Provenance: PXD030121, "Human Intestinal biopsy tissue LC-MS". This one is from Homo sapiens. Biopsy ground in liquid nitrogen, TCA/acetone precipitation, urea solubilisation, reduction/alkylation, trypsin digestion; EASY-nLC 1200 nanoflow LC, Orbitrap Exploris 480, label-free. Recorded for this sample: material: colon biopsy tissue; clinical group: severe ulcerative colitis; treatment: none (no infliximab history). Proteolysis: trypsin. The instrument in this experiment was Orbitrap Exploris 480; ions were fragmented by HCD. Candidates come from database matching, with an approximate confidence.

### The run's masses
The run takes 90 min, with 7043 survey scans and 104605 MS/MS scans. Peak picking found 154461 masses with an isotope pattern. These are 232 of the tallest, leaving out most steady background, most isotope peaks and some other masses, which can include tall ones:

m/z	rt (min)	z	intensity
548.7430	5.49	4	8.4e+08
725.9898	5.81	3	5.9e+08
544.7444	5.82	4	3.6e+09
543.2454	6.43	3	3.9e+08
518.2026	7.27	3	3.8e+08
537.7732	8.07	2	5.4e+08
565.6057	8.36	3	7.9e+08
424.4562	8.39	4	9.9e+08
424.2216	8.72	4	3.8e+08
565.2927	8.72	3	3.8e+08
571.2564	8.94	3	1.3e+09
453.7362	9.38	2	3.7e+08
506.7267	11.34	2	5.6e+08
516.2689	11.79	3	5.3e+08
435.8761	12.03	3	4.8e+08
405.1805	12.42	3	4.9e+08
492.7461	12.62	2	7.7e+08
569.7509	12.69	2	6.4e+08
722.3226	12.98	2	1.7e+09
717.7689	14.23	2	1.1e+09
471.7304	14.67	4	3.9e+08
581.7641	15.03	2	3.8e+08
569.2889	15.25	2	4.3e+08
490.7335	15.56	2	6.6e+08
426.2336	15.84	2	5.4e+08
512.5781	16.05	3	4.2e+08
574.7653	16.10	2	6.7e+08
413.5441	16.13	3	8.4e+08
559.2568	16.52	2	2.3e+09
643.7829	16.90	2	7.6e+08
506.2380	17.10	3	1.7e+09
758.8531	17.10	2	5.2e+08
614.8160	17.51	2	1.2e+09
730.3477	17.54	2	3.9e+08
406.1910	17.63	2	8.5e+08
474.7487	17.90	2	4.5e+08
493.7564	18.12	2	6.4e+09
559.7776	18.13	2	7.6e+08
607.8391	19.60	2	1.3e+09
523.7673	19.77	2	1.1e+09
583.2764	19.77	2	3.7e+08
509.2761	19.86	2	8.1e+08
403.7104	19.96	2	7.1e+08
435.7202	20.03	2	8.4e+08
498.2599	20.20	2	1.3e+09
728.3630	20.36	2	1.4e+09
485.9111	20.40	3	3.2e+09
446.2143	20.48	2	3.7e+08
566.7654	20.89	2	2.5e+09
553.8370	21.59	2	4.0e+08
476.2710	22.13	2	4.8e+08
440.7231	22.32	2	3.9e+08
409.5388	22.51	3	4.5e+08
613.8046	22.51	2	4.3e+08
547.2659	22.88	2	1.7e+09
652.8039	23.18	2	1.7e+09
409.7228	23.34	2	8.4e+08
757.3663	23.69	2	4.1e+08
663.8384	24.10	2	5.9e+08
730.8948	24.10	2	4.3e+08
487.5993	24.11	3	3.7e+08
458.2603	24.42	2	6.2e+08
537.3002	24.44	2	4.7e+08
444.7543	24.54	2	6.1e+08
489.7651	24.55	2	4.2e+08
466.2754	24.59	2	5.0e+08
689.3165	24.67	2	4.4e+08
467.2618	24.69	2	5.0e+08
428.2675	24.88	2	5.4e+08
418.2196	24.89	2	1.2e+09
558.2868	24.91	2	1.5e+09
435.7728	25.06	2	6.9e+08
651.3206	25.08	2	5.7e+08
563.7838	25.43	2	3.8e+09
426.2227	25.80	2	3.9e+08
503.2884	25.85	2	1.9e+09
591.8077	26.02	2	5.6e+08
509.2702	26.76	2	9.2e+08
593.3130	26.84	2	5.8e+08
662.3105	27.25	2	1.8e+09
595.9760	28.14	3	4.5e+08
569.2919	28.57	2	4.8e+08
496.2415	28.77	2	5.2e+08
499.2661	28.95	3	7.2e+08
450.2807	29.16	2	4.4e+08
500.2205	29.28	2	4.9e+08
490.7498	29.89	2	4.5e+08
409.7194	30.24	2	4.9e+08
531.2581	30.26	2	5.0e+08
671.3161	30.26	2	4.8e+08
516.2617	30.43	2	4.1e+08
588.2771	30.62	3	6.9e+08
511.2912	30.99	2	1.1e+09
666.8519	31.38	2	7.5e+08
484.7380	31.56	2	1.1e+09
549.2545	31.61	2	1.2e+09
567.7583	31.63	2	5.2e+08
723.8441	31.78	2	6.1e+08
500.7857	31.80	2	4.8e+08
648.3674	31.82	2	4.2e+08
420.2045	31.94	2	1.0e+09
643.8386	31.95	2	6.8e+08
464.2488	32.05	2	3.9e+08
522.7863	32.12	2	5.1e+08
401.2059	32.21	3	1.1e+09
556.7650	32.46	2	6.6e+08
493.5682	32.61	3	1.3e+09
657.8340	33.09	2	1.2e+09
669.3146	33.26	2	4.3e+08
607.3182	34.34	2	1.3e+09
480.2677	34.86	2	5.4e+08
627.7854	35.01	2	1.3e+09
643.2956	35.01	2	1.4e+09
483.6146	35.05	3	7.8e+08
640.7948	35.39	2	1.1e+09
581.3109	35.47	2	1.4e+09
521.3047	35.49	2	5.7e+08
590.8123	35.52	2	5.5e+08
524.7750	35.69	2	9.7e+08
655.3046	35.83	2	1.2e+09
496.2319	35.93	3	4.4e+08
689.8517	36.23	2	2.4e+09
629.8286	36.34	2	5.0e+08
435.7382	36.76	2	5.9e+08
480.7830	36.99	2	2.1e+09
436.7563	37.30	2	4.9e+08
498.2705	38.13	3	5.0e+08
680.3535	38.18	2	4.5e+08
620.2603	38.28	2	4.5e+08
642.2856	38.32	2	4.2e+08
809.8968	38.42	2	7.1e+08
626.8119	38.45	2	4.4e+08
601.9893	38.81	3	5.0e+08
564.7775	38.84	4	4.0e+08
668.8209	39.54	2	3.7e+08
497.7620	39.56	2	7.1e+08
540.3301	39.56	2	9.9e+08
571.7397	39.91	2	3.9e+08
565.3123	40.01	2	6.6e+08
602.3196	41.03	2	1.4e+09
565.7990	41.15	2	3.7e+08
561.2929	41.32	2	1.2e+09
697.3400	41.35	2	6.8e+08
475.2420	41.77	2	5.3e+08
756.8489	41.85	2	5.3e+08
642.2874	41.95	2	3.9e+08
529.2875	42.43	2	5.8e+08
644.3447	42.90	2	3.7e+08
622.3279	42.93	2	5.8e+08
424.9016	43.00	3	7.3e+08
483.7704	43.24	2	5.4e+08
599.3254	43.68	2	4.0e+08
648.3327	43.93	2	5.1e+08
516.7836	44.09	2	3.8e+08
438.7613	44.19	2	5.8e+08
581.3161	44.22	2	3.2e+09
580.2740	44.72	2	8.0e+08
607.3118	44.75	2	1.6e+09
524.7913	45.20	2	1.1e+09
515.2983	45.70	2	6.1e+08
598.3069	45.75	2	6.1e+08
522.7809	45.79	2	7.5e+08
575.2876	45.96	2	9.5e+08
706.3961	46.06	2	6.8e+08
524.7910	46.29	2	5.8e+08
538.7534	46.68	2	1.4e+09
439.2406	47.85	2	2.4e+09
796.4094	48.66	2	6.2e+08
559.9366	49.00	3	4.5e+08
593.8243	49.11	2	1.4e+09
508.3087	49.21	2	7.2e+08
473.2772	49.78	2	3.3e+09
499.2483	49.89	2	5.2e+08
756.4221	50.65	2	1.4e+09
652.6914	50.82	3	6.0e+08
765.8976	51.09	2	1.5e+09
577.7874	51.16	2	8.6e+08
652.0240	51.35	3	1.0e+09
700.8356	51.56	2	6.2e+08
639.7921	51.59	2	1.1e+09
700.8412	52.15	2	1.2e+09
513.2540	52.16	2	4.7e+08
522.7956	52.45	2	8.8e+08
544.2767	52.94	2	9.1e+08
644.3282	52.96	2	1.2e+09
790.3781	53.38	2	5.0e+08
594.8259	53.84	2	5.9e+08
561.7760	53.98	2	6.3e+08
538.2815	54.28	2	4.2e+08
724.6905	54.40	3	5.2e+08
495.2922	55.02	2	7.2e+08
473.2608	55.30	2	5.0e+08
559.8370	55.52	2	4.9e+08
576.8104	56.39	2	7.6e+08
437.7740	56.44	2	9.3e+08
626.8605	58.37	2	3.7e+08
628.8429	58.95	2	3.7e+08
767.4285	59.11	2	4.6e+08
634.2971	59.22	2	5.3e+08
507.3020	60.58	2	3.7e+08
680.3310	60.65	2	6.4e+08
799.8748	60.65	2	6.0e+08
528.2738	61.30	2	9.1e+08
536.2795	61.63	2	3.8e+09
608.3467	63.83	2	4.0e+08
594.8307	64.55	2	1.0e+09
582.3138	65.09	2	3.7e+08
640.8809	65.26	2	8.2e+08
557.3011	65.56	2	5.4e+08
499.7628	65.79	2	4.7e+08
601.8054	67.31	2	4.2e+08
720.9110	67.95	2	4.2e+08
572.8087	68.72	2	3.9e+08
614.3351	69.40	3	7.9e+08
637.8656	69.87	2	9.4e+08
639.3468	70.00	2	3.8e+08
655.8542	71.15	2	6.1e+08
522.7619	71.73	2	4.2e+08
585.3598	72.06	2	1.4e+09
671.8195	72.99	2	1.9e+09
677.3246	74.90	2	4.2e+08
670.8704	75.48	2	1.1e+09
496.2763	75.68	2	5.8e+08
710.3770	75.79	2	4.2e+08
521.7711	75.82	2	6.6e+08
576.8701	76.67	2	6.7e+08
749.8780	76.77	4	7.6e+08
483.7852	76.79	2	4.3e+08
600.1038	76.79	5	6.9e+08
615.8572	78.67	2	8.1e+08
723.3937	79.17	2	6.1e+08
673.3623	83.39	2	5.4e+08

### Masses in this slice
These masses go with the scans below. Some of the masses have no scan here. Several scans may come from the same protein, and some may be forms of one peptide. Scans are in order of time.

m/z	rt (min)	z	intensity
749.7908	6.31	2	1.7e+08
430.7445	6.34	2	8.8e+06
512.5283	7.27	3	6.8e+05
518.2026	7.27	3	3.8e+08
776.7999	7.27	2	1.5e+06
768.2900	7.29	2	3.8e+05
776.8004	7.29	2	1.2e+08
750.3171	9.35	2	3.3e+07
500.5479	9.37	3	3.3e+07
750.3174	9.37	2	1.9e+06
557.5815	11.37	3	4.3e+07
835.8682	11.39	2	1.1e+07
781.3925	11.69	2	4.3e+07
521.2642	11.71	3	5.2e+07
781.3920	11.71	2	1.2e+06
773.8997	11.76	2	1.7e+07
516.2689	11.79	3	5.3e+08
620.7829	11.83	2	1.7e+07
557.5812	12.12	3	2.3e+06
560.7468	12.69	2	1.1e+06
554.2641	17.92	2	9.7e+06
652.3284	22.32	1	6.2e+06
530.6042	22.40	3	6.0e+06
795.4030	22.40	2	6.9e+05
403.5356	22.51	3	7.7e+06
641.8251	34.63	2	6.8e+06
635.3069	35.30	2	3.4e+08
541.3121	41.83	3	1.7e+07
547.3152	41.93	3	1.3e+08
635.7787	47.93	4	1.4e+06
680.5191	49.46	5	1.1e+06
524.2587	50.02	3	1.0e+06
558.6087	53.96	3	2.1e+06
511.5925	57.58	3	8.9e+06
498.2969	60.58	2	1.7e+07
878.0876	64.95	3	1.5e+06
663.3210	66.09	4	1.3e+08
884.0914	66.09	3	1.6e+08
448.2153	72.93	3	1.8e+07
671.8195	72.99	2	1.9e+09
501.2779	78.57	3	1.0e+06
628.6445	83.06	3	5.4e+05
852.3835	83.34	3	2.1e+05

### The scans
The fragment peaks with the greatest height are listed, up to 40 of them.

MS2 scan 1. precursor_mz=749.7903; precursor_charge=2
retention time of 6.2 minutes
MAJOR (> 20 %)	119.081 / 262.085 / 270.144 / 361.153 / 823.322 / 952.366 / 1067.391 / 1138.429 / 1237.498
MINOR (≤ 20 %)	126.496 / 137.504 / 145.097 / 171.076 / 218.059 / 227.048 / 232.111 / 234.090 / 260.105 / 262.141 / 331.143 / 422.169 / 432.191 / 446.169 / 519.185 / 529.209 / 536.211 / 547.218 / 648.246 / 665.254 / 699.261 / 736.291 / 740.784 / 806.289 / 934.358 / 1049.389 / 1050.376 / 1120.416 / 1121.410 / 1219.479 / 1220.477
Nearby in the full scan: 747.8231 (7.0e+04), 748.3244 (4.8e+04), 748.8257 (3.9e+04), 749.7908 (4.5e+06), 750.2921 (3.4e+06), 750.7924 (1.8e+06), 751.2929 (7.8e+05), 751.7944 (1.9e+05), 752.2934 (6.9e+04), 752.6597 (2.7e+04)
Annotation: y2 262.141; y3 422.169; y4 536.211; y5 665.254; y6 736.291; y7 823.322; y8 952.366; y9 1067.391; y10 1138.429; y11 1237.498; y12^2+ 699.261; b2 262.085; b3 361.153; b4 432.191; b5 547.218; y4-NH3 519.185; y7-NH3 806.289; y8-H2O 934.358; y9-H2O 1049.389; y10-H2O 1120.416; y10-NH3 1121.410; y11-H2O 1219.479; y11-NH3 1220.477; b5-H2O 529.209; a2 234.090; precursor-H2O^2+ 740.784; int(C(+57.02)V-CO) 232.111; int(C(+57.02)V) 260.105; int(C(+57.02)VA) 331.143; int(C(+57.02)VAD) 446.169
Proposed sequence: TC(+57.02)VADESAENC(+57.02)DK
Confidence: confident

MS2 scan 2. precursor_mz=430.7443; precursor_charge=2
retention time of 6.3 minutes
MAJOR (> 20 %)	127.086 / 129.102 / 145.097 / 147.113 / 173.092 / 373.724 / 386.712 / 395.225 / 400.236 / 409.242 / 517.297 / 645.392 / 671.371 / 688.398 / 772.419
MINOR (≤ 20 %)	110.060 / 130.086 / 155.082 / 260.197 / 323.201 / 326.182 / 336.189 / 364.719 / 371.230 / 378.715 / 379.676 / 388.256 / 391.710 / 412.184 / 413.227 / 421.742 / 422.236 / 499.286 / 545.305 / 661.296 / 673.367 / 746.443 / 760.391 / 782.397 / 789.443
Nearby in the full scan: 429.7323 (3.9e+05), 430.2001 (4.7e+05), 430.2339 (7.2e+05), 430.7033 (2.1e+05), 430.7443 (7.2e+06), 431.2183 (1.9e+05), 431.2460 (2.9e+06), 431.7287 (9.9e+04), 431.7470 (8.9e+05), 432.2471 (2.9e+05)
Annotation: y1 147.113; y2 260.197; y3 388.256; y4 517.297; y5 688.398; y6 789.443; y6^2+ 395.225; b2 173.092; y1-H2O 129.102; y1-NH3 130.086; y3-NH3 371.230; y4-H2O 499.286; y5-NH3 671.371; y5-NH3^2+ 336.189; y6-NH3 772.419; y6-NH3^2+ 386.712; b2-H2O 155.082; b3-H2O 326.182; a2 145.097; precursor-H2O^2+ 421.742
Proposed sequence: ATK(+43.01)EQLK
Confidence: probable

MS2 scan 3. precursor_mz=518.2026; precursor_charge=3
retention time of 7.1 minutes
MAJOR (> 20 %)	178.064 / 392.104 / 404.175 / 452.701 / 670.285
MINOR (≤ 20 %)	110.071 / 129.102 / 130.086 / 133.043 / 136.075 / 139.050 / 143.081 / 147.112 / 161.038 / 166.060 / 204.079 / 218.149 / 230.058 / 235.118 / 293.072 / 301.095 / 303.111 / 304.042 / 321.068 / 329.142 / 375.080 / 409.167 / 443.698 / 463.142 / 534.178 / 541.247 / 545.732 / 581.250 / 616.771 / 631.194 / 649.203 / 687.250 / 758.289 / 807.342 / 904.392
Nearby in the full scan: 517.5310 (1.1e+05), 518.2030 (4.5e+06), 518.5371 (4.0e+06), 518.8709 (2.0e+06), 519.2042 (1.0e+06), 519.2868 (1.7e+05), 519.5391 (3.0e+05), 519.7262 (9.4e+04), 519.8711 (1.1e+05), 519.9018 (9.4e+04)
Annotation: y1 147.112; y2 218.149; y4 541.247; y5 670.285; y6 807.342; y6^2+ 404.175; y7 904.392; y7^2+ 452.701; y9^2+ 545.732; y10^2+ 581.250; y11^2+ 616.771; b2 321.068; b3 392.104; b4 463.142; b5 534.178; b6 649.203; y1-H2O 129.102; y1-NH3 130.086; y7-H2O^2+ 443.698; b6-H2O 631.194; a1 133.043; a2 293.072; int(AA) 143.081; int(PH) 235.118; int(C(+57.02)AA) 303.111; int(AAAD) 329.142; int(PHEC(+57.02)Y) 687.250; int(PHEC(+57.02)YA) 758.289; imm(H) 110.071; imm(Y) 136.075
Proposed sequence: C(+57.02)C(+57.02)AAADPHEC(+57.02)YAK
Confidence: confident

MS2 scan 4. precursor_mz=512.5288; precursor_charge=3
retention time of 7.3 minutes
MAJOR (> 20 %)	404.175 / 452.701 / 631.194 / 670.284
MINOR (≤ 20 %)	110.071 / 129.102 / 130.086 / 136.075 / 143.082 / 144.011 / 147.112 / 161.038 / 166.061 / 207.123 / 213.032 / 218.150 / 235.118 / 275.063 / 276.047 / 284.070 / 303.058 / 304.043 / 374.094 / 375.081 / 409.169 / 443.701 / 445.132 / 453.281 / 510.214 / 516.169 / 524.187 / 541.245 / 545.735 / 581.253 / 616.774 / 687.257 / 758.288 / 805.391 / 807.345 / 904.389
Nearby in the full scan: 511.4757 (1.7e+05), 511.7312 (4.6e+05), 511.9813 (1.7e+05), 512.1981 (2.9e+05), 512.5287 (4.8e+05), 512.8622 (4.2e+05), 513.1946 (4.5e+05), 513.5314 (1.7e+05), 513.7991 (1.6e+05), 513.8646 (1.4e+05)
Compared with scan 3, the neutral mass is about 17.02 Da lighter. The peaks in common include scan 3's y5, y6, y6^2+, y7, y7^2+, y9^2+, y10^2+ and y11^2+. Moved by the same mass: that scan's b2 to 304.043, b3 to 375.081.
Annotation: y1 147.112; y2 218.150; y4 541.245; y5 670.284; y6 807.345; y6^2+ 404.175; y7 904.389; y7^2+ 452.701; y8^2+ 510.214; y9^2+ 545.735; y10^2+ 581.253; y11^2+ 616.774; b2 304.043; b3 375.081; y1-H2O 129.102; y1-NH3 130.086; y7-H2O^2+ 443.701; a2 276.047; int(AA) 143.082; int(PH-CO) 207.123; int(PH) 235.118; int(PHEC(+57.02)Y) 687.257; int(PHEC(+57.02)YA) 758.288; imm(H) 110.071; imm(Y) 136.075
Proposed sequence: C(+39.99)C(+57.02)AAADPHEC(+57.02)YAK
Confidence: probable

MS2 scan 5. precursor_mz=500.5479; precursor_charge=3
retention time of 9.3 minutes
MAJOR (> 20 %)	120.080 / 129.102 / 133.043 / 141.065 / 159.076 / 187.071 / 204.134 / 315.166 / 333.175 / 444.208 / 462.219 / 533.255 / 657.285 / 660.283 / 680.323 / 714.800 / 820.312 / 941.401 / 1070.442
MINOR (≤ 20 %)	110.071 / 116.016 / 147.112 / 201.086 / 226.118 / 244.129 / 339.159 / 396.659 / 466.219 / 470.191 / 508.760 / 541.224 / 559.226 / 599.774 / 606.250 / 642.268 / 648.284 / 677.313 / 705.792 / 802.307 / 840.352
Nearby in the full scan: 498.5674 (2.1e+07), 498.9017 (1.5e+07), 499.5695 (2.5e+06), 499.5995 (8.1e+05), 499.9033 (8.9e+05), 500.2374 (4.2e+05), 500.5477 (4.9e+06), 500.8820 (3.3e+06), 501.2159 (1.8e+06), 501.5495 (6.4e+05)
Annotation: y1 147.112; y2 204.134; y3 333.175; y4 462.219; y5 533.255; y6 680.323; y7 840.352; y8 941.401; y9 1070.442; y10^2+ 599.774; y11^2+ 657.285; y12^2+ 714.800; b2 187.071; b6 660.283; b7 820.312; y1-H2O 129.102; y3-H2O 315.166; y4-H2O 444.208; y11-H2O^2+ 648.284; y12-H2O^2+ 705.792; b5-H2O 541.224; b6-H2O 642.268; b7-H2O 802.307; a2 159.076; int(AE) 201.086; int(DK) 244.129; imm(F) 120.080; imm(C(cam)) 133.043
Proposed sequence: ADDKETC(+57.02)FAEEGK
Confidence: confident

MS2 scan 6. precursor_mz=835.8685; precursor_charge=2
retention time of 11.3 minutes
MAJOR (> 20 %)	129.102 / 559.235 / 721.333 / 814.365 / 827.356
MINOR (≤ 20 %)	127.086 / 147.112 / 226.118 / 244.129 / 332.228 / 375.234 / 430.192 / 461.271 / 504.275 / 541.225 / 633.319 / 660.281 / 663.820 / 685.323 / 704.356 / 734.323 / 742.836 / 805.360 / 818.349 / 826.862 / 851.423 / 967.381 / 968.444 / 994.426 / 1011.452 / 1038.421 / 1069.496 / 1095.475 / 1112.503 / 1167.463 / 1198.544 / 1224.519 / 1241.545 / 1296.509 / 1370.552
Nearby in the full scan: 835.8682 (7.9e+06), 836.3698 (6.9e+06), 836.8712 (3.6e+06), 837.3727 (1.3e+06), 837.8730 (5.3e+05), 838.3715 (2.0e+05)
Compared with scan 5, the neutral mass is about 171.10 Da heavier. Recurring here: that scan's b6 and y1. Shifted by that mass: that scan's y2 to 375.234 (y3 here), y3 to 504.275 (y4 here), y4 to 633.319 (y5 here), y5 to 704.356 (y6 here), y6 to 851.423 (y7 here).
Annotation: y1 147.112; y3 375.234; y4 504.275; y5 633.319; y6 704.356; y7 851.423; y8 1011.452; y9 1112.503; y10 1241.545; y11^2+ 685.323; y12^2+ 742.836; b4 430.192; b5 559.235; b6 660.281; b8 967.381; b9 1038.421; b10 1167.463; b11 1296.509; y1-H2O 129.102; y8-NH3 994.426; y9-NH3 1095.475; y10-NH3 1224.519; y12-NH3^2+ 734.323; b5-H2O 541.225; precursor-H2O^2+ 826.862; precursor-NH3^2+ 827.356; int(DK) 244.129
Proposed sequence: ADDKETC(+57.02)FAEEGK(+43.01)K
Confidence: probable

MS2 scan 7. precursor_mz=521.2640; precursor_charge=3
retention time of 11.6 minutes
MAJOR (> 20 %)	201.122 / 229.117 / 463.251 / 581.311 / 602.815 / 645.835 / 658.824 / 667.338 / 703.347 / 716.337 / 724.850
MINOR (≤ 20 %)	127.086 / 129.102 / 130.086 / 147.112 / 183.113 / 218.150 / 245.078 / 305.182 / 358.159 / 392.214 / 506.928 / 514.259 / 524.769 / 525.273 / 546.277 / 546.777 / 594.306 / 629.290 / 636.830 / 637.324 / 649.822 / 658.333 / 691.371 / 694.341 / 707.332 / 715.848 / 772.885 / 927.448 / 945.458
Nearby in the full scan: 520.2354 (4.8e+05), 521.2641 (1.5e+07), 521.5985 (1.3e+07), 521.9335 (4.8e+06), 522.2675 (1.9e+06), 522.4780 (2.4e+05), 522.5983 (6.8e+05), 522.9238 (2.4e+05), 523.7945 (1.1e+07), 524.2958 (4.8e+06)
Annotation: y1 147.112; y2 218.150; y3 305.182; y4 392.214; y5 463.251; y7 691.371; y10^2+ 546.277; y11^2+ 602.815; y12^2+ 667.338; y13^2+ 724.850; b2 229.117; b3 358.159; y1-H2O 129.102; y1-NH3 130.086; y11-NH3^2+ 594.306; y12-H2O^2+ 658.333; y12-NH3^2+ 658.824; y13-H2O^2+ 715.848; y13-NH3^2+ 716.337; a2 201.122; int(DE) 245.078; int(DELR) 514.259; y10^2+ isotope 546.777
Proposed sequence: LDELRDEGK(+43.01)ASSAK
Confidence: probable

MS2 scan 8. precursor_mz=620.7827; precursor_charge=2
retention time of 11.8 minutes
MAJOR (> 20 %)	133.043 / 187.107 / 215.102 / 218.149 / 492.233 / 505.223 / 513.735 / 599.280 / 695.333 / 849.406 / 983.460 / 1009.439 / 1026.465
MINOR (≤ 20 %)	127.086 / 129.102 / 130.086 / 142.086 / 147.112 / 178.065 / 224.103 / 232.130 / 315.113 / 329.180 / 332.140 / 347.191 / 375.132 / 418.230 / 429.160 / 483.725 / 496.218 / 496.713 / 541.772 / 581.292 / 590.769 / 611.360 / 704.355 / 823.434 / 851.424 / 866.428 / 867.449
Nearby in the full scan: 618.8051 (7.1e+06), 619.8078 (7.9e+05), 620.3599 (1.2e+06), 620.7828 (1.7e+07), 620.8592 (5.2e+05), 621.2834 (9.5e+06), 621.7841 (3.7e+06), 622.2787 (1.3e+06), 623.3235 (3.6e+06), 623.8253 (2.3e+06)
Annotation: y1 147.112; y2 218.149; y3 347.191; y4 418.230; y5 581.292; y6 695.333; y7 866.428; y8 1026.465; y8^2+ 513.735; b2 215.102; b3 375.132; y1-H2O 129.102; y1-NH3 130.086; y3-H2O 329.180; y7-NH3 849.406; y8-NH3 1009.439; y8-NH3^2+ 505.223; a2 187.107; int(C(+57.02)K(+43.01)) 332.140; imm(C(cam)) 133.043
Proposed sequence: DVC(+57.02)K(+43.01)NYAEAK
Confidence: probable

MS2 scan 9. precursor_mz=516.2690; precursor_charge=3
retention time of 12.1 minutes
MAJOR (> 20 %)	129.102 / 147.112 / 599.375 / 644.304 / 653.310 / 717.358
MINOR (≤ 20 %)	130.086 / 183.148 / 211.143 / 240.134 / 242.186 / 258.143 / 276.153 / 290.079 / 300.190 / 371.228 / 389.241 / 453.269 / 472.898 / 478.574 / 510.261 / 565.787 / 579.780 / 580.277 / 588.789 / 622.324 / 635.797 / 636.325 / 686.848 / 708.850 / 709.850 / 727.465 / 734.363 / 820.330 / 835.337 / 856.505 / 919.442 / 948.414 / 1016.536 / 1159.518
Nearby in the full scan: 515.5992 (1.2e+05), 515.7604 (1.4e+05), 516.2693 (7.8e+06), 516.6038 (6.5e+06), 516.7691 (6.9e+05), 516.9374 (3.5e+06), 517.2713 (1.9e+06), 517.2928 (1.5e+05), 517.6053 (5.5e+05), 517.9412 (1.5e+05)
Annotation: y1 147.112; y2 276.153; y3 389.241; y5 599.375; y5^2+ 300.190; y6 727.465; y7 856.505; y8 1016.536; y9^2+ 588.789; y10^2+ 653.310; y11^2+ 717.358; y11^3+ 478.574; b2 242.186; b3 371.228; b6 820.330; b7 948.414; b9^2+ 579.780; b10^2+ 636.325; y1-H2O 129.102; y1-NH3 130.086; y2-H2O 258.143; y9-NH3^2+ 580.277; y10-H2O^2+ 644.304; y11-NH3^2+ 708.850; precursor-H2O^3+ 510.261; int(PL-CO) 183.148; int(PL) 211.143; int(EC(+57.02)) 290.079; int(PLLE) 453.269
Proposed sequence: LKEC(+57.02)C(+57.02)EKPLLEK
Confidence: confident

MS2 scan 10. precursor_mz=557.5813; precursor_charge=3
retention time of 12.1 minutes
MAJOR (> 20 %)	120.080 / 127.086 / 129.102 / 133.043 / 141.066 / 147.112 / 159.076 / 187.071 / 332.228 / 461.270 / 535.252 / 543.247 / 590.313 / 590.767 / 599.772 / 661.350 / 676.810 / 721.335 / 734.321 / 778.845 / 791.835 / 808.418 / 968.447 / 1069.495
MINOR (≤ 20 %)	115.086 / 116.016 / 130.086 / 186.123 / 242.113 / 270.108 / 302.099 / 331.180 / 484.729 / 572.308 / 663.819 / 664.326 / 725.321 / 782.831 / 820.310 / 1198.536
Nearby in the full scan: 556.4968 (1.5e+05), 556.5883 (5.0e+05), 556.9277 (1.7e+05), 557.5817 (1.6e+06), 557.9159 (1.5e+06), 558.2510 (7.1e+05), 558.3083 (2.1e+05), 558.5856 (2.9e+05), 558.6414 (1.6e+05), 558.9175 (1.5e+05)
Annotation: y1 147.112; y3 332.228; y4 461.270; y5 590.313; y6 661.350; y6^2+ 331.180; y7 808.418; y8 968.447; y8^2+ 484.729; y9 1069.495; y9^2+ 535.252; y10 1198.536; y10^2+ 599.772; y11^2+ 663.819; y12^2+ 721.335; y13^2+ 778.845; y1-H2O 129.102; y1-NH3 130.086; y5-H2O 572.308; y10-H2O^2+ 590.767; int(EG-CO) 159.076; int(GK) 186.123; int(EG) 187.071; imm(F) 120.080; imm(C(cam)) 133.043; y11^2+ isotope 664.326
Proposed sequence: (+43.01)-ADDKETC(+57.02)FAEEGKK
Confidence: possible
Also possible: ADDK(+43.01)ETC(+57.02)FAEEGKK, unlikely

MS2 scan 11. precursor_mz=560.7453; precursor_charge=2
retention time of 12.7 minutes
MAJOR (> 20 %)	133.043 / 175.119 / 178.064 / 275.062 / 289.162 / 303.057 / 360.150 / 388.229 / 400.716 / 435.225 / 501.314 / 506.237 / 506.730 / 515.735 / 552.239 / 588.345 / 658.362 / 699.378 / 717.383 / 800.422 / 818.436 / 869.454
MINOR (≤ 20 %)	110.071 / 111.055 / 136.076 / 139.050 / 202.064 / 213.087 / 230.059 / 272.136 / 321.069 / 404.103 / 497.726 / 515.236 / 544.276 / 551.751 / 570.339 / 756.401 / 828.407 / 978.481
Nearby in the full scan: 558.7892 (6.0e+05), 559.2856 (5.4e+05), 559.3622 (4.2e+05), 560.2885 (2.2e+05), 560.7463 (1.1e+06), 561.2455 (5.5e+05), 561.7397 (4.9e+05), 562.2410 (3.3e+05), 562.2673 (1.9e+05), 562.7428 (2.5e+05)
Annotation: y1 175.119; y2 289.162; y3 388.229; y4 501.314; y5 588.345; y6 717.383; y7 800.422; y7^2+ 400.716; b2 321.069; b3 404.103; y2-NH3 272.136; y5-H2O 570.339; y6-H2O 699.378; b2-H2O 303.057; a1 133.043; precursor-NH3^2+ 552.239; int(T(-18.01)E) 213.087
Proposed sequence: C(+57.02)C(+57.02)T(-18.01)ESLVNR
Confidence: probable

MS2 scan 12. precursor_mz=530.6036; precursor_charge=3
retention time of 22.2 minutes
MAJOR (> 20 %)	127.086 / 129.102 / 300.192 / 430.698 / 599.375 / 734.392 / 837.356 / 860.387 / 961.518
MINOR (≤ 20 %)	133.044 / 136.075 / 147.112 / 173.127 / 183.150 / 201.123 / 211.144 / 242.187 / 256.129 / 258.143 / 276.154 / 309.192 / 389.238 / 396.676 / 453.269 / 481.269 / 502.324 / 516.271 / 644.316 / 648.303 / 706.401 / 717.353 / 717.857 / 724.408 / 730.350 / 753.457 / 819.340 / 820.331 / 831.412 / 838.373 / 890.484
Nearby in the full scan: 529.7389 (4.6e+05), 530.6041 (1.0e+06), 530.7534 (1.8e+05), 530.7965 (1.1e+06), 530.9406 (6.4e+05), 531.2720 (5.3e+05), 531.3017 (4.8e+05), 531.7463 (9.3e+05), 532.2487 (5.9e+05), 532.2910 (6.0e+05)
Against scan 9, this peptide measures about 43.00 Da heavier. Recurring here: that scan's b2, b6, y1, y2, y3, y5 and y5^2+.
Annotation: y1 147.112; y2 276.154; y3 389.238; y4 502.324; y5 599.375; y5^2+ 300.192; b2 242.187; b6 820.331; y1-H2O 129.102; y2-H2O 258.143; y6-NH3 753.457; y11-NH3^2+ 730.350; int(PLLE) 453.269; imm(C(cam)) 133.044
Proposed sequence: LKEC(+57.02)C(+57.02)EK(+43.01)PLLEK
Confidence: probable

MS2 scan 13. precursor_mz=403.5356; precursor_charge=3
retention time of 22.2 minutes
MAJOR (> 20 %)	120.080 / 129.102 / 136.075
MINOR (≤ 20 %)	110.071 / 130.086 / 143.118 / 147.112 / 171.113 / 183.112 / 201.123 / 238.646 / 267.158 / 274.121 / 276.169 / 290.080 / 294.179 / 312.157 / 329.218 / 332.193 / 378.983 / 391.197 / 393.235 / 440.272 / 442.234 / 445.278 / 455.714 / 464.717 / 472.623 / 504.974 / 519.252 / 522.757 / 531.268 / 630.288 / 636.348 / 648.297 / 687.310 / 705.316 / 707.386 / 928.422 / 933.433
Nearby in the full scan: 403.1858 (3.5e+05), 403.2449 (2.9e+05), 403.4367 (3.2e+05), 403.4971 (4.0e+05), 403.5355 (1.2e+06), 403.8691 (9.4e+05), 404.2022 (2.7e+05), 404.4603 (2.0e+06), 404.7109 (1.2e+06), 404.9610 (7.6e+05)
Annotation: y1 147.112; y2 294.179; y4 519.252; y5 648.297; y6 705.316; y8 933.433; y9^2+ 531.268; b2 276.169; b3 391.197; y1-H2O 129.102; y1-NH3 130.086; y5-H2O 630.288; y6-H2O 687.310; y9-NH3^2+ 522.757; int(LG-CO) 143.118; int(LG) 171.113; imm(F) 120.080
Proposed sequence: FKDLGEE(-18.01)NFK
Confidence: possible
Also possible: FKDLGE(-18.01)ENFK, unlikely

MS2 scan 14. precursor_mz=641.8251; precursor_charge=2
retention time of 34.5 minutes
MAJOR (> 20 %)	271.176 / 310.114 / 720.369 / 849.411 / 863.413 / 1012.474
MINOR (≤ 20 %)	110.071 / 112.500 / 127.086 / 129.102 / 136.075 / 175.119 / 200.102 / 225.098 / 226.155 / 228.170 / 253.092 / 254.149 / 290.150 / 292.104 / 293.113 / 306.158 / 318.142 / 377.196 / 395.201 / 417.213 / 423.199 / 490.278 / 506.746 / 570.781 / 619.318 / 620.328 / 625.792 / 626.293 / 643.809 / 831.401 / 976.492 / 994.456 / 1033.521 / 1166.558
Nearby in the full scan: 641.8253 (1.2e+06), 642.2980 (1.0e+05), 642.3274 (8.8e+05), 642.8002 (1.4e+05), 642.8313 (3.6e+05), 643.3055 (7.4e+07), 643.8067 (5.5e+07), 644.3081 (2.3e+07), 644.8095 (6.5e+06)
Annotation: y1 175.119; y2 306.158; y3 377.196; y4 490.278; y5 619.318; y6 720.369; y7 849.411; y8 1012.474; y8^2+ 506.746; b2 271.176; y7-H2O 831.401; y8-H2O 994.456; y9-NH3 1166.558; b2-NH3 254.149; b3-NH3 417.213; int(YE) 293.113; imm(Y) 136.075
Proposed sequence: VK(+43.01)YETELAMR
Confidence: likely
Also possible: (+43.01)-VKYETELAMR, unlikely

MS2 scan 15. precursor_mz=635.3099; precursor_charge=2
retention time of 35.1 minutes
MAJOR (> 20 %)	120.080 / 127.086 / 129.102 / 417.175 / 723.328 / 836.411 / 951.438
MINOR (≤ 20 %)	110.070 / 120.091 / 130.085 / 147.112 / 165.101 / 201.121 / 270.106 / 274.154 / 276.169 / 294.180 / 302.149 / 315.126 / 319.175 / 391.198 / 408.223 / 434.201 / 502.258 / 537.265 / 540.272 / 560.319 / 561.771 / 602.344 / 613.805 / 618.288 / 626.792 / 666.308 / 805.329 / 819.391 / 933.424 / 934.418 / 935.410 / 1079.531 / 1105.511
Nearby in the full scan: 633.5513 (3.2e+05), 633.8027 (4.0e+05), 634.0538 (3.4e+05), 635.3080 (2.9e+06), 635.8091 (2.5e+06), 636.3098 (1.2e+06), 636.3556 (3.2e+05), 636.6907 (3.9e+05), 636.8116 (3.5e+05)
Annotation: y1 147.112; y2 294.180; y3 408.223; y4 537.265; y5 666.308; y6 723.328; y7 836.411; y8 951.438; y9^2+ 561.771; b2 319.175; b3 434.201; y1-H2O 129.102; y1-NH3 130.085; y2-H2O 276.169; y3-NH3 391.198; y7-NH3 819.391; y8-H2O 933.424; y8-NH3 934.418; b2-NH3 302.149; b3-NH3 417.175; precursor-NH3^2+ 626.792; imm(F) 120.080
Proposed sequence: FK(+43.01)DLGEENFK
Confidence: probable

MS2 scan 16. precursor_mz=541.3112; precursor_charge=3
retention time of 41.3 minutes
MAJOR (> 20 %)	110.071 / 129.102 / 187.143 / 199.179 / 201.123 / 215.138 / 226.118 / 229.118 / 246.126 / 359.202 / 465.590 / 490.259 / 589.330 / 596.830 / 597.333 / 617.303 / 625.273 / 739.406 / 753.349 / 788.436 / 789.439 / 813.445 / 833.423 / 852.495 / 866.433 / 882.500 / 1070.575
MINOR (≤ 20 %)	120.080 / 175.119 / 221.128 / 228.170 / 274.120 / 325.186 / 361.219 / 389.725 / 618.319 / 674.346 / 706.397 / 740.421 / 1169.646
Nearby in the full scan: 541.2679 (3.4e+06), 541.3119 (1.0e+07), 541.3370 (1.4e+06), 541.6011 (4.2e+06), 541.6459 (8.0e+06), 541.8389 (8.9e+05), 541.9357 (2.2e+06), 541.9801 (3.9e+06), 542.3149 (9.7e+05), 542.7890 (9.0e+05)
Annotation: y1 175.119; y3 361.219; y4 490.259; y5 589.330; y8 882.500; y10 1070.575; y11 1169.646; y13^3+ 465.590; b2 228.170; b7 740.421
Proposed sequence: KVPQVSTPT(-18.01)LVEVSR
Confidence: probable

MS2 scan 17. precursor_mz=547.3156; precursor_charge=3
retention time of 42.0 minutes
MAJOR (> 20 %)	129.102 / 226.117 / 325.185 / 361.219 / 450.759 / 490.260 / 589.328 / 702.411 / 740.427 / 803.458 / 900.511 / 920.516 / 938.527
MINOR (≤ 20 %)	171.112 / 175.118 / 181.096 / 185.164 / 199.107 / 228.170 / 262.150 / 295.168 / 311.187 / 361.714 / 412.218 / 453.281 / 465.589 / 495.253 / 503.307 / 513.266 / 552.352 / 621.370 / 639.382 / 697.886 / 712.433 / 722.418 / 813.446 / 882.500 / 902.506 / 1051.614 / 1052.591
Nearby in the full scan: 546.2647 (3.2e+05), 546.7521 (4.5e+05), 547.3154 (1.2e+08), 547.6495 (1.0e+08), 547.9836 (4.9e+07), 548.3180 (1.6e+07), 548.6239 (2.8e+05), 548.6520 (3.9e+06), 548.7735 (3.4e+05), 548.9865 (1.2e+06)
Against scan 16, this peptide measures about 18.01 Da heavier. Recurring here: scan 16's b2, b7, y1, y3, y4 and y5. Shifted by that mass: that scan's y8 to 900.511.
Annotation: y1 175.118; y2 262.150; y3 361.219; y4 490.260; y5 589.328; y5^2+ 295.168; y6 702.411; y7 803.458; y8 900.511; y8^2+ 450.759; b2 228.170; b4 453.281; b5 552.352; b6 639.382; b7 740.427; b9 938.527; b10 1051.614; y8-H2O 882.500; y13-H2O^2+ 697.886; b6-H2O 621.370; b6-H2O^2+ 311.187; b7-H2O 722.418; b7-H2O^2+ 361.714; b9-H2O 920.516; a7 712.433; int(TP-CO) 171.112; int(TP-H2O) 181.096; int(TP) 199.107; int(PQ) 226.117; int(VPQ) 325.185; int(PQVS) 412.218; int(PQVST) 513.266
Proposed sequence: KVPQVSTPTLVEVSR
Confidence: confident

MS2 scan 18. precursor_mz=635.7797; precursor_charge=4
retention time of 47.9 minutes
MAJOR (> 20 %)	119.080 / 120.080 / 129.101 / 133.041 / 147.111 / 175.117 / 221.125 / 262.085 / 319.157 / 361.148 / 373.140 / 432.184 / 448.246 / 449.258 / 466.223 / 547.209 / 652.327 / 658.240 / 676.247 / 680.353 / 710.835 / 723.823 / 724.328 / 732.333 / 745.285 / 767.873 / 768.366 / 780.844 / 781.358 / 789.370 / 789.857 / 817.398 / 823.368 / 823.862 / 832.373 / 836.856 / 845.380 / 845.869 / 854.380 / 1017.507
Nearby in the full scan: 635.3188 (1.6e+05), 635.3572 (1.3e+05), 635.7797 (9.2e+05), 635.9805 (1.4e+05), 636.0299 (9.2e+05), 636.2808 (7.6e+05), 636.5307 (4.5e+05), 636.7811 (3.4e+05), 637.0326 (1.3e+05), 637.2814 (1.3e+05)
Annotation: y1 147.111; y3 319.157; y4 466.223; y6 680.353; y7 817.398; y9 1017.507; y11^2+ 652.327; y12^2+ 732.333; y13^2+ 789.370; b2 262.085; b3 361.148; b4 432.184; b5 547.209; b6 676.247; y1-H2O 129.101; y12-NH3^2+ 723.823; y13-NH3^2+ 780.844; y14-NH3^2+ 845.380; b6-H2O 658.240; b7-H2O 745.285; imm(F) 120.080; imm(C(cam)) 133.041; y12-NH3^2+ isotope 724.328
Proposed sequence: TC(+57.02)VADESAENC(+57.02)DK(+43.01)SLHTLFGDK
Confidence: possible

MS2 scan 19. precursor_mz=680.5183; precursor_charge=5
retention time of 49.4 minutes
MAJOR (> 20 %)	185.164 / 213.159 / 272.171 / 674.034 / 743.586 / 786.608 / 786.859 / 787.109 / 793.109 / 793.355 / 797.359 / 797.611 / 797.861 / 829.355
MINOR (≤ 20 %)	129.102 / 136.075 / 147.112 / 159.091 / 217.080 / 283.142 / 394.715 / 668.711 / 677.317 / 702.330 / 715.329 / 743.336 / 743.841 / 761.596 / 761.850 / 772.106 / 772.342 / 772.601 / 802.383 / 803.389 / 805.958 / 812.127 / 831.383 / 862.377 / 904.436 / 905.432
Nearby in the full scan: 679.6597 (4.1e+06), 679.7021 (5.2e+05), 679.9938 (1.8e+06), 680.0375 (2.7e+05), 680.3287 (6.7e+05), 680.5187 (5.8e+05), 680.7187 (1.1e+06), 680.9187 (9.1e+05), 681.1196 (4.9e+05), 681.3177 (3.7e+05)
Annotation: y1 147.112; y7^2+ 394.715; y15^2+ 831.383; y21^3+ 829.355; y22^3+ 862.377; b2 213.159; y1-H2O 129.102; a2 185.164
Proposed sequence: LVTDLTK(+43.01)VHTEC(+57.02)C(+57.02)HGDLLEC(+57.02)ADDRADLAK
Confidence: unlikely

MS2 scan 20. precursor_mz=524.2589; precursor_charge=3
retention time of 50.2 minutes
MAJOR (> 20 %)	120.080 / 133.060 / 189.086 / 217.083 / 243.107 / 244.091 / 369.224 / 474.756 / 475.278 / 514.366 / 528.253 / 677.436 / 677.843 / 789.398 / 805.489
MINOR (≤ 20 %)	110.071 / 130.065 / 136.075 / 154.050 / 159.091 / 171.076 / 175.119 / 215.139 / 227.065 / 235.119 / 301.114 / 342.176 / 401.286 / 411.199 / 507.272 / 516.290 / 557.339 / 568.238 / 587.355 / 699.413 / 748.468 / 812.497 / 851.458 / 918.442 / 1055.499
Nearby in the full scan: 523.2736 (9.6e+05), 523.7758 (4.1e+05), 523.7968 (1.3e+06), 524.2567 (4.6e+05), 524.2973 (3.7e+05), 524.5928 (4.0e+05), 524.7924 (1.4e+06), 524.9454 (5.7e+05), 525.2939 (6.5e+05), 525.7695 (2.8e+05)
Annotation: y1 175.119; y3 369.224; y4 516.290; y6 789.398; y7 918.442; y11^2+ 677.843; b2 217.083; b9 1055.499; b9^2+ 528.253; a2 189.086; imm(H) 110.071; imm(F) 120.080; imm(W) 159.091
Proposed sequence: SESLVHESWFPPR
Confidence: confident

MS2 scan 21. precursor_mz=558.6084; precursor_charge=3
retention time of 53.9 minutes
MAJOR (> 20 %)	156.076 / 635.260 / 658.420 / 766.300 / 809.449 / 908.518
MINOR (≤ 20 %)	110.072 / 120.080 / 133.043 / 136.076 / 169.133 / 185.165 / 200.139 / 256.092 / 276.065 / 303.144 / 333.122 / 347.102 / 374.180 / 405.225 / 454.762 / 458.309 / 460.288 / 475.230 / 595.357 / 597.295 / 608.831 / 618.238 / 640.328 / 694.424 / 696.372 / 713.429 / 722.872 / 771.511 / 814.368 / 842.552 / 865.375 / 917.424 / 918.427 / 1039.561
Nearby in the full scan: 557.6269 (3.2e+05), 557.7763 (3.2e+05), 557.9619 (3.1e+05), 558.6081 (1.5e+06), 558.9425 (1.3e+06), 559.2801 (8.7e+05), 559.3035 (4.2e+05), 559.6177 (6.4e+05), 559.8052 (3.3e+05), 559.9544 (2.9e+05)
Annotation: y1 156.076; y2 303.144; y3 374.180; y4 475.230; y5 635.260; y6 766.300; y7 865.375; b5 595.357; b6 694.424; b7 809.449; b7^2+ 405.225; b8 908.518; b8^2+ 454.762; b9 1039.561; a2 185.165; int(C(+57.02)TA) 333.122; imm(H) 110.072; imm(F) 120.080; imm(C(cam)) 133.043
Proposed sequence: LVRPEVDVMC(+57.02)TAFH
Confidence: confident

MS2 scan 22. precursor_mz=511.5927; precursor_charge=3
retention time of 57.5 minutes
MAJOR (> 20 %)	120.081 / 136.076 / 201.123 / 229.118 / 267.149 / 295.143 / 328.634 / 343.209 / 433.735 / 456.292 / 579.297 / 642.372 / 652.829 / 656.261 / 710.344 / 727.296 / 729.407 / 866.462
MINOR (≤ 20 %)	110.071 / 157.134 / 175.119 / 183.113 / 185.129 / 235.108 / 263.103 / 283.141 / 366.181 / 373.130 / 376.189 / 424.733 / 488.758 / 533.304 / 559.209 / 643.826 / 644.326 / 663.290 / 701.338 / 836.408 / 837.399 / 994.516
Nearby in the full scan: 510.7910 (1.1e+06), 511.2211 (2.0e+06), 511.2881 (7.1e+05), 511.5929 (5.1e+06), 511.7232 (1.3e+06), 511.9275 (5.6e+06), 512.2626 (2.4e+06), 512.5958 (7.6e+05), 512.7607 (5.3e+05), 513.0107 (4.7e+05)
Annotation: y1 175.119; y3 343.209; y4 456.292; y5 642.372; y6 729.407; y7 866.462; y7^2+ 433.735; y8 994.516; y9^2+ 579.297; y10^2+ 652.829; y11^2+ 710.344; b2 229.118; b3 376.189; y7-H2O^2+ 424.733; y8-H2O^2+ 488.758; y10-H2O^2+ 643.826; y11-H2O^2+ 701.338; a2 201.123; int(DF-CO) 235.108; int(DF) 263.103; imm(H) 110.071; imm(F) 120.081; imm(Y) 136.076; y10-H2O^2+ isotope 644.326
Proposed sequence: LDFYQHSWLPAR
Confidence: confident

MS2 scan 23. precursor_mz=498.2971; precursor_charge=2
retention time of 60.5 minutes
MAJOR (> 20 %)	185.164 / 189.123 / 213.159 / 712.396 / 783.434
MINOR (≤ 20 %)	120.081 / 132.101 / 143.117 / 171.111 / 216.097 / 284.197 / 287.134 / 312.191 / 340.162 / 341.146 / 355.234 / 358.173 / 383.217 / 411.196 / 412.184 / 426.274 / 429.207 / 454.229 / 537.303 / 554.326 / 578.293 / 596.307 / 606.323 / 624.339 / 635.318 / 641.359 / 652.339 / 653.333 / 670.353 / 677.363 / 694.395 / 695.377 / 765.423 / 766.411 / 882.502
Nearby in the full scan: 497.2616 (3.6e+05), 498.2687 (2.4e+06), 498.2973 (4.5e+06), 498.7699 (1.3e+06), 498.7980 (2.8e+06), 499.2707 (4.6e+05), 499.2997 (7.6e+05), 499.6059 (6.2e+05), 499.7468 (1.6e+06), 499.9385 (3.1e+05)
Annotation: none made
Proposed sequence: none found

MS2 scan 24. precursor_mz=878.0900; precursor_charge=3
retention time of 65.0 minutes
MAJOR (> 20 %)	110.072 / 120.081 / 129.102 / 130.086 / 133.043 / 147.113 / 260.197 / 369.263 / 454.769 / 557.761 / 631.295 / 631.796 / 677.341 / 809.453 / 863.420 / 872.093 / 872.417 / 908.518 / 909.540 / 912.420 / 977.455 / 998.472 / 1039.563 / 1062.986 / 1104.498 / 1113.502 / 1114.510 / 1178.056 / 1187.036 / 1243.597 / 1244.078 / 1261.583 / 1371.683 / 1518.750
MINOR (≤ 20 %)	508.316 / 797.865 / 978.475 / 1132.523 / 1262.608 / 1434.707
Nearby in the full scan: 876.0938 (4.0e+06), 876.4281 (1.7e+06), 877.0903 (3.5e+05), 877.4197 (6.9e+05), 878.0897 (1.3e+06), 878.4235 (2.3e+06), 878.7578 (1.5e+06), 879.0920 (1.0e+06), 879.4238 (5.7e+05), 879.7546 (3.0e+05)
Relative to scan 21, the neutral mass is about 958.44 Da heavier. Recurring here: that scan's b7, b8, b8^2+ and b9. Shifted by that mass: that scan's y1 to 1114.510 (y9 here), y2 to 1261.583 (y10 here).
Annotation: y1 147.113; y2 260.197; y4 508.316; y8 977.455; y9 1114.510; y9^2+ 557.761; y10 1261.583; y10^2+ 631.295; y15^2+ 912.420; y19^2+ 1132.523; b3 369.263; b7 809.453; b8 908.518; b8^2+ 454.769; b9 1039.563; b12 1371.683; b13 1518.750; b17^2+ 998.472; b18^2+ 1062.986; b19^2+ 1113.502; b20^2+ 1187.036; b21^2+ 1243.597; y1-H2O 129.102; y1-NH3 130.086; y7-NH3 863.420; b12-H2O^2+ 677.341; b19-H2O^2+ 1104.498; precursor-H2O^3+ 872.093; precursor-NH3^3+ 872.417; imm(H) 110.072; imm(F) 120.081; imm(C(cam)) 133.043; y10^2+ isotope 631.796
Proposed sequence: LVRPEVDVMC(+57.02)TAFHD(-18.01)NEETFLK
Confidence: possible
Also possible: LVRPEVDVMC(+57.02)TAFHDNE(-18.01)ETFLK, unlikely; LVRPEVDVMC(+57.02)TAFHDNEE(-18.01)TFLK, unlikely

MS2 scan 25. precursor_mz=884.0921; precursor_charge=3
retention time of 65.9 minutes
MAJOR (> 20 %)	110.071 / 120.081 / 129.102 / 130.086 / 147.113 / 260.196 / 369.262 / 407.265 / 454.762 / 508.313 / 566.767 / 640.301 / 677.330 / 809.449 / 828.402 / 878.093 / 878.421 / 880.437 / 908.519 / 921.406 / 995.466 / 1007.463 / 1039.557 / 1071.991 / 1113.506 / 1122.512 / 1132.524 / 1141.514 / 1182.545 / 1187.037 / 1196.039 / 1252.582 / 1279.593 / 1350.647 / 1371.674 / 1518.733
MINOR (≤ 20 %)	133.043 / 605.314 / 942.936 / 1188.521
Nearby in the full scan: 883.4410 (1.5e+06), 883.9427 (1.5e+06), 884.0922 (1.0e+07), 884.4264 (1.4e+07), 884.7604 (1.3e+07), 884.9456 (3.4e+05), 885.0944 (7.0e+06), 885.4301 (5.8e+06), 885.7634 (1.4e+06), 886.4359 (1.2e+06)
Compared with scan 21, the neutral mass is about 976.45 Da heavier. Recurring here: scan 21's b7, b8, b8^2+ and b9. Moved by the same mass: scan 21's y1 to 1132.524 (y9 here), y2 to 1279.593 (y10 here).
Annotation: y1 147.113; y2 260.196; y3 407.265; y4 508.313; y7 880.437; y8 995.466; y9 1132.524; y9^2+ 566.767; y10 1279.593; y10^2+ 640.301; y15^2+ 921.406; y19^2+ 1141.514; b3 369.262; b7 809.449; b8 908.519; b8^2+ 454.762; b9 1039.557; b12 1371.674; b13 1518.733; b14^2+ 828.402; b16^2+ 942.936; b17^2+ 1007.463; b18^2+ 1071.991; b19^2+ 1122.512; b20^2+ 1196.039; b21^2+ 1252.582; y1-H2O 129.102; y1-NH3 130.086; b12-H2O^2+ 677.330; b19-H2O^2+ 1113.506; b20-H2O^2+ 1187.037; precursor-H2O^3+ 878.093; precursor-NH3^3+ 878.421; imm(H) 110.071; imm(F) 120.081; imm(C(cam)) 133.043
Proposed sequence: LVRPEVDVMC(+57.02)TAFHDNEETFLK
Confidence: confident

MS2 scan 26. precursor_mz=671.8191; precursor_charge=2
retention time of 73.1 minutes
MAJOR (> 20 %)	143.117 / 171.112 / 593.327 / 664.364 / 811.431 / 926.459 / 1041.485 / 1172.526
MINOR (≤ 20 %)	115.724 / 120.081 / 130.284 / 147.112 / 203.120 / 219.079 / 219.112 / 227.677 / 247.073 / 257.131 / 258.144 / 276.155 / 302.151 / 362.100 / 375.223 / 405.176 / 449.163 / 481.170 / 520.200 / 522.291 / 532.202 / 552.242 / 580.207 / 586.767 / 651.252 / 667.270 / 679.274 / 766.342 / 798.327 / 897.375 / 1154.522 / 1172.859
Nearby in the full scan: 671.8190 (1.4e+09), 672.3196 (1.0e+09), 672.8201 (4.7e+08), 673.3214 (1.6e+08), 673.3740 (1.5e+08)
Annotation: y1 147.112; y2 276.155; y3 375.223; y4 522.291; y5 593.327; y6 664.364; y7 811.431; y8 926.459; y9 1041.485; y10 1172.526; y10^2+ 586.767; b2 171.112; b3 302.151; b5 532.202; b6 679.274; y2-H2O 258.144; y10-H2O 1154.522; a2 143.117; int(MD-CO) 219.079; int(FA) 219.112; int(MD) 247.073; int(MDD) 362.100; int(DFAA) 405.176; int(DDFA) 449.163; imm(F) 120.081
Proposed sequence: AVMDDFAAFVEK
Confidence: confident

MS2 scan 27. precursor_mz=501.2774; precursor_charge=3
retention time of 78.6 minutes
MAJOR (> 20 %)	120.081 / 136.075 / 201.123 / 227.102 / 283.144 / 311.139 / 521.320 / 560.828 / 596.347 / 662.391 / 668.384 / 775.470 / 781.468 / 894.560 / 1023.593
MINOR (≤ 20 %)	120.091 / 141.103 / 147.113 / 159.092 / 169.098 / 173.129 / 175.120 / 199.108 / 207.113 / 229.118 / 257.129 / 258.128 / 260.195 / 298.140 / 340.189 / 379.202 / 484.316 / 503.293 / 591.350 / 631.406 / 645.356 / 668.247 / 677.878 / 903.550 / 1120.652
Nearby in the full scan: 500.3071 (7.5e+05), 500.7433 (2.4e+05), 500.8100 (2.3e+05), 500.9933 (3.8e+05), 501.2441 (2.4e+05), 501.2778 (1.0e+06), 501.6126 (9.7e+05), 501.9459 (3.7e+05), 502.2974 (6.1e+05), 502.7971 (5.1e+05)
Annotation: y1 175.120; y4 521.320; y5 668.384; y6 781.468; y7 894.560; y8 1023.593; y9 1120.652; y9^2+ 560.828; y10^2+ 596.347; y11^2+ 677.878; b2 311.139; y8-H2O^2+ 503.293; a2 283.144; int(AP-CO) 141.103; int(AP) 169.098; int(PE-CO) 199.108; int(PE) 227.102; int(APE) 298.140; int(PEL) 340.189; imm(F) 120.081; imm(Y) 136.075
Proposed sequence: FYAPELLFFAKR
Confidence: confident

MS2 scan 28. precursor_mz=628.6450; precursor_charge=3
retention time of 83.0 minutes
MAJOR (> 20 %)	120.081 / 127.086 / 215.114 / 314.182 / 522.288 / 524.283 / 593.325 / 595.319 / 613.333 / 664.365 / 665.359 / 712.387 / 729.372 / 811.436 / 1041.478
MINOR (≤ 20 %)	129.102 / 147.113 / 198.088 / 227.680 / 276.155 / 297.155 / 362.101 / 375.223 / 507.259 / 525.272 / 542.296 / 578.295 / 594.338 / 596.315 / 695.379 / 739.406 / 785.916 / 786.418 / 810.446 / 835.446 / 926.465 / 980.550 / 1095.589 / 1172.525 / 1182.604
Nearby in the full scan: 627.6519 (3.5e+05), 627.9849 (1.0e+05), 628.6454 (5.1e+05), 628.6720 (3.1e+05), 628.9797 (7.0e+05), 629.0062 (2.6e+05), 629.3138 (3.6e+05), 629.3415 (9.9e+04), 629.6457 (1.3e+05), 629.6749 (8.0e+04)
Against scan 26, the neutral mass is about 541.29 Da heavier. Shared peaks include that scan's y3, y4, y5, y6, y7, y8, y9 and y10. Shifted by that mass: that scan's b2 to 712.387 (b6 here).
Annotation: y1 147.113; y2 276.155; y3 375.223; y4 522.288; y5 593.325; y6 664.365; y7 811.436; y8 926.465; y9 1041.478; y10 1172.525; b4 542.296; b5 613.333; b6 712.387; y1-H2O 129.102; b4-H2O 524.283; b4-NH3 525.272; b5-H2O 595.319; b5-NH3 596.315; b6-NH3 695.379; int(MDD) 362.101; imm(F) 120.081
Proposed sequence: EQLK(+43.01)AVMDDFAAFVEK
Confidence: probable

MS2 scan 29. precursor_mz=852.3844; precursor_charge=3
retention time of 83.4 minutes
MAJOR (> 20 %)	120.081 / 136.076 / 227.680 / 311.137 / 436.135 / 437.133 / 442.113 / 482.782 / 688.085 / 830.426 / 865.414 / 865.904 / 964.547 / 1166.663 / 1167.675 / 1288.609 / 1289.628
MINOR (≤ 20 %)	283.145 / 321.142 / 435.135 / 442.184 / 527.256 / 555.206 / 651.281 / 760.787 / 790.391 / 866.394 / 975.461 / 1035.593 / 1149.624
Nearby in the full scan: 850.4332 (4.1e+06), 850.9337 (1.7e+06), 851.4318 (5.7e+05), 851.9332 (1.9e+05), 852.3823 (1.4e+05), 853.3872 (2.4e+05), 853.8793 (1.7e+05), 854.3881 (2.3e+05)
Annotation: none made
Proposed sequence: no peptide assigned

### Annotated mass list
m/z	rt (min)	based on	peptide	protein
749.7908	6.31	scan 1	TC(+57.02)VADESAENC(+57.02)DK	ALB
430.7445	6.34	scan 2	ATK(+43.01)EQLK	ALB
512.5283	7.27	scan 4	C(+39.99)C(+57.02)AAADPHEC(+57.02)YAK	ALB
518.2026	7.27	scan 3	C(+57.02)C(+57.02)AAADPHEC(+57.02)YAK	ALB
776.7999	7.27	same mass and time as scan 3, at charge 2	C(+57.02)C(+57.02)AAADPHEC(+57.02)YAK	ALB
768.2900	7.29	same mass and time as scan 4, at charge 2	C(+39.99)C(+57.02)AAADPHEC(+57.02)YAK	ALB
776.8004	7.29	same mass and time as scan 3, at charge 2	C(+57.02)C(+57.02)AAADPHEC(+57.02)YAK	ALB
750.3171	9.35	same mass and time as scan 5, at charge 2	ADDKETC(+57.02)FAEEGK	ALB
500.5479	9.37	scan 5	ADDKETC(+57.02)FAEEGK	ALB
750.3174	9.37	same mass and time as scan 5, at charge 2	ADDKETC(+57.02)FAEEGK	ALB
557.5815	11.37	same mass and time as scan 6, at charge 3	ADDKETC(+57.02)FAEEGK(+43.01)K	ALB
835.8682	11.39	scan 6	ADDKETC(+57.02)FAEEGK(+43.01)K	ALB
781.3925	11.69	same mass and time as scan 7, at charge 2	LDELRDEGK(+43.01)ASSAK	ALB
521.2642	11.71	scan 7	LDELRDEGK(+43.01)ASSAK	ALB
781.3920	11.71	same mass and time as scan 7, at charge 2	LDELRDEGK(+43.01)ASSAK	ALB
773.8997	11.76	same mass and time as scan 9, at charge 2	LKEC(+57.02)C(+57.02)EKPLLEK	ALB
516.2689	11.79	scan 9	LKEC(+57.02)C(+57.02)EKPLLEK	ALB
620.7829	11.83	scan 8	DVC(+57.02)K(+43.01)NYAEAK	ALB
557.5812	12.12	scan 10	(+43.01)-ADDKETC(+57.02)FAEEGKK (site uncertain)	ALB
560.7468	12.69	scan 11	C(+57.02)C(+57.02)T(-18.01)ESLVNR	ALB
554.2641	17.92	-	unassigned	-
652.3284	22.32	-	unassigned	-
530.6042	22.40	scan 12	LKEC(+57.02)C(+57.02)EK(+43.01)PLLEK	ALB
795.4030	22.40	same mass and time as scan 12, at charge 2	LKEC(+57.02)C(+57.02)EK(+43.01)PLLEK	ALB
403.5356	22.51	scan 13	FKDLGEE(-18.01)NFK (site uncertain)	ALB
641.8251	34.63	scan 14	VK(+43.01)YETELAMR (site uncertain)	KRT18 (or a close relative)
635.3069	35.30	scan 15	FK(+43.01)DLGEENFK	ALB
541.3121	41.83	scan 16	KVPQVSTPT(-18.01)LVEVSR	ALB
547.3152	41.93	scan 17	KVPQVSTPTLVEVSR	ALB
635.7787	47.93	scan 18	TC(+57.02)VADESAENC(+57.02)DK(+43.01)SLHTLFGDK (only a guess)	ALB, if the peptide is right
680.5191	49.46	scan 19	LVTDLTK(+43.01)VHTEC(+57.02)C(+57.02)HGDLLEC(+57.02)ADDRADLAK (only a guess)	ALB, if the peptide is right
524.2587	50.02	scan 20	SESLVHESWFPPR	SUN2
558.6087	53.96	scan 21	LVRPEVDVMC(+57.02)TAFH	ALB
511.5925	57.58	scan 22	LDFYQHSWLPAR	MYG1
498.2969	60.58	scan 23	unassigned	-
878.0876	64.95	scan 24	LVRPEVDVMC(+57.02)TAFHD(-18.01)NEETFLK (site uncertain)	ALB
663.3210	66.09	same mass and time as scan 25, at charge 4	LVRPEVDVMC(+57.02)TAFHDNEETFLK	ALB
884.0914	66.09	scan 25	LVRPEVDVMC(+57.02)TAFHDNEETFLK	ALB
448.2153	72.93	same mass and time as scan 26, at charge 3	AVMDDFAAFVEK	ALB
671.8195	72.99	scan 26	AVMDDFAAFVEK	ALB
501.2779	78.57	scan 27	FYAPELLFFAKR	ALB
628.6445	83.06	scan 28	EQLK(+43.01)AVMDDFAAFVEK	ALB
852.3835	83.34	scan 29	unassigned	-

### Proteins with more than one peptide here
- Scans 1, 2, 3, 4, 5, 6, 7, 8, 9, 10, 11, 12, 13, 15, 16, 17, 21, 24, 25, 26, 27 and 28: 16 peptides of Albumin (ALB, P02768). These scans cover residues 35-44, 76-88, 139-160, 173-184, 206-219, 299-310, 338-347, 384-396, 438-452, 500-508, 563-581 and 585-598 of its 609 residues. Scans 18 and 19 may belong here too.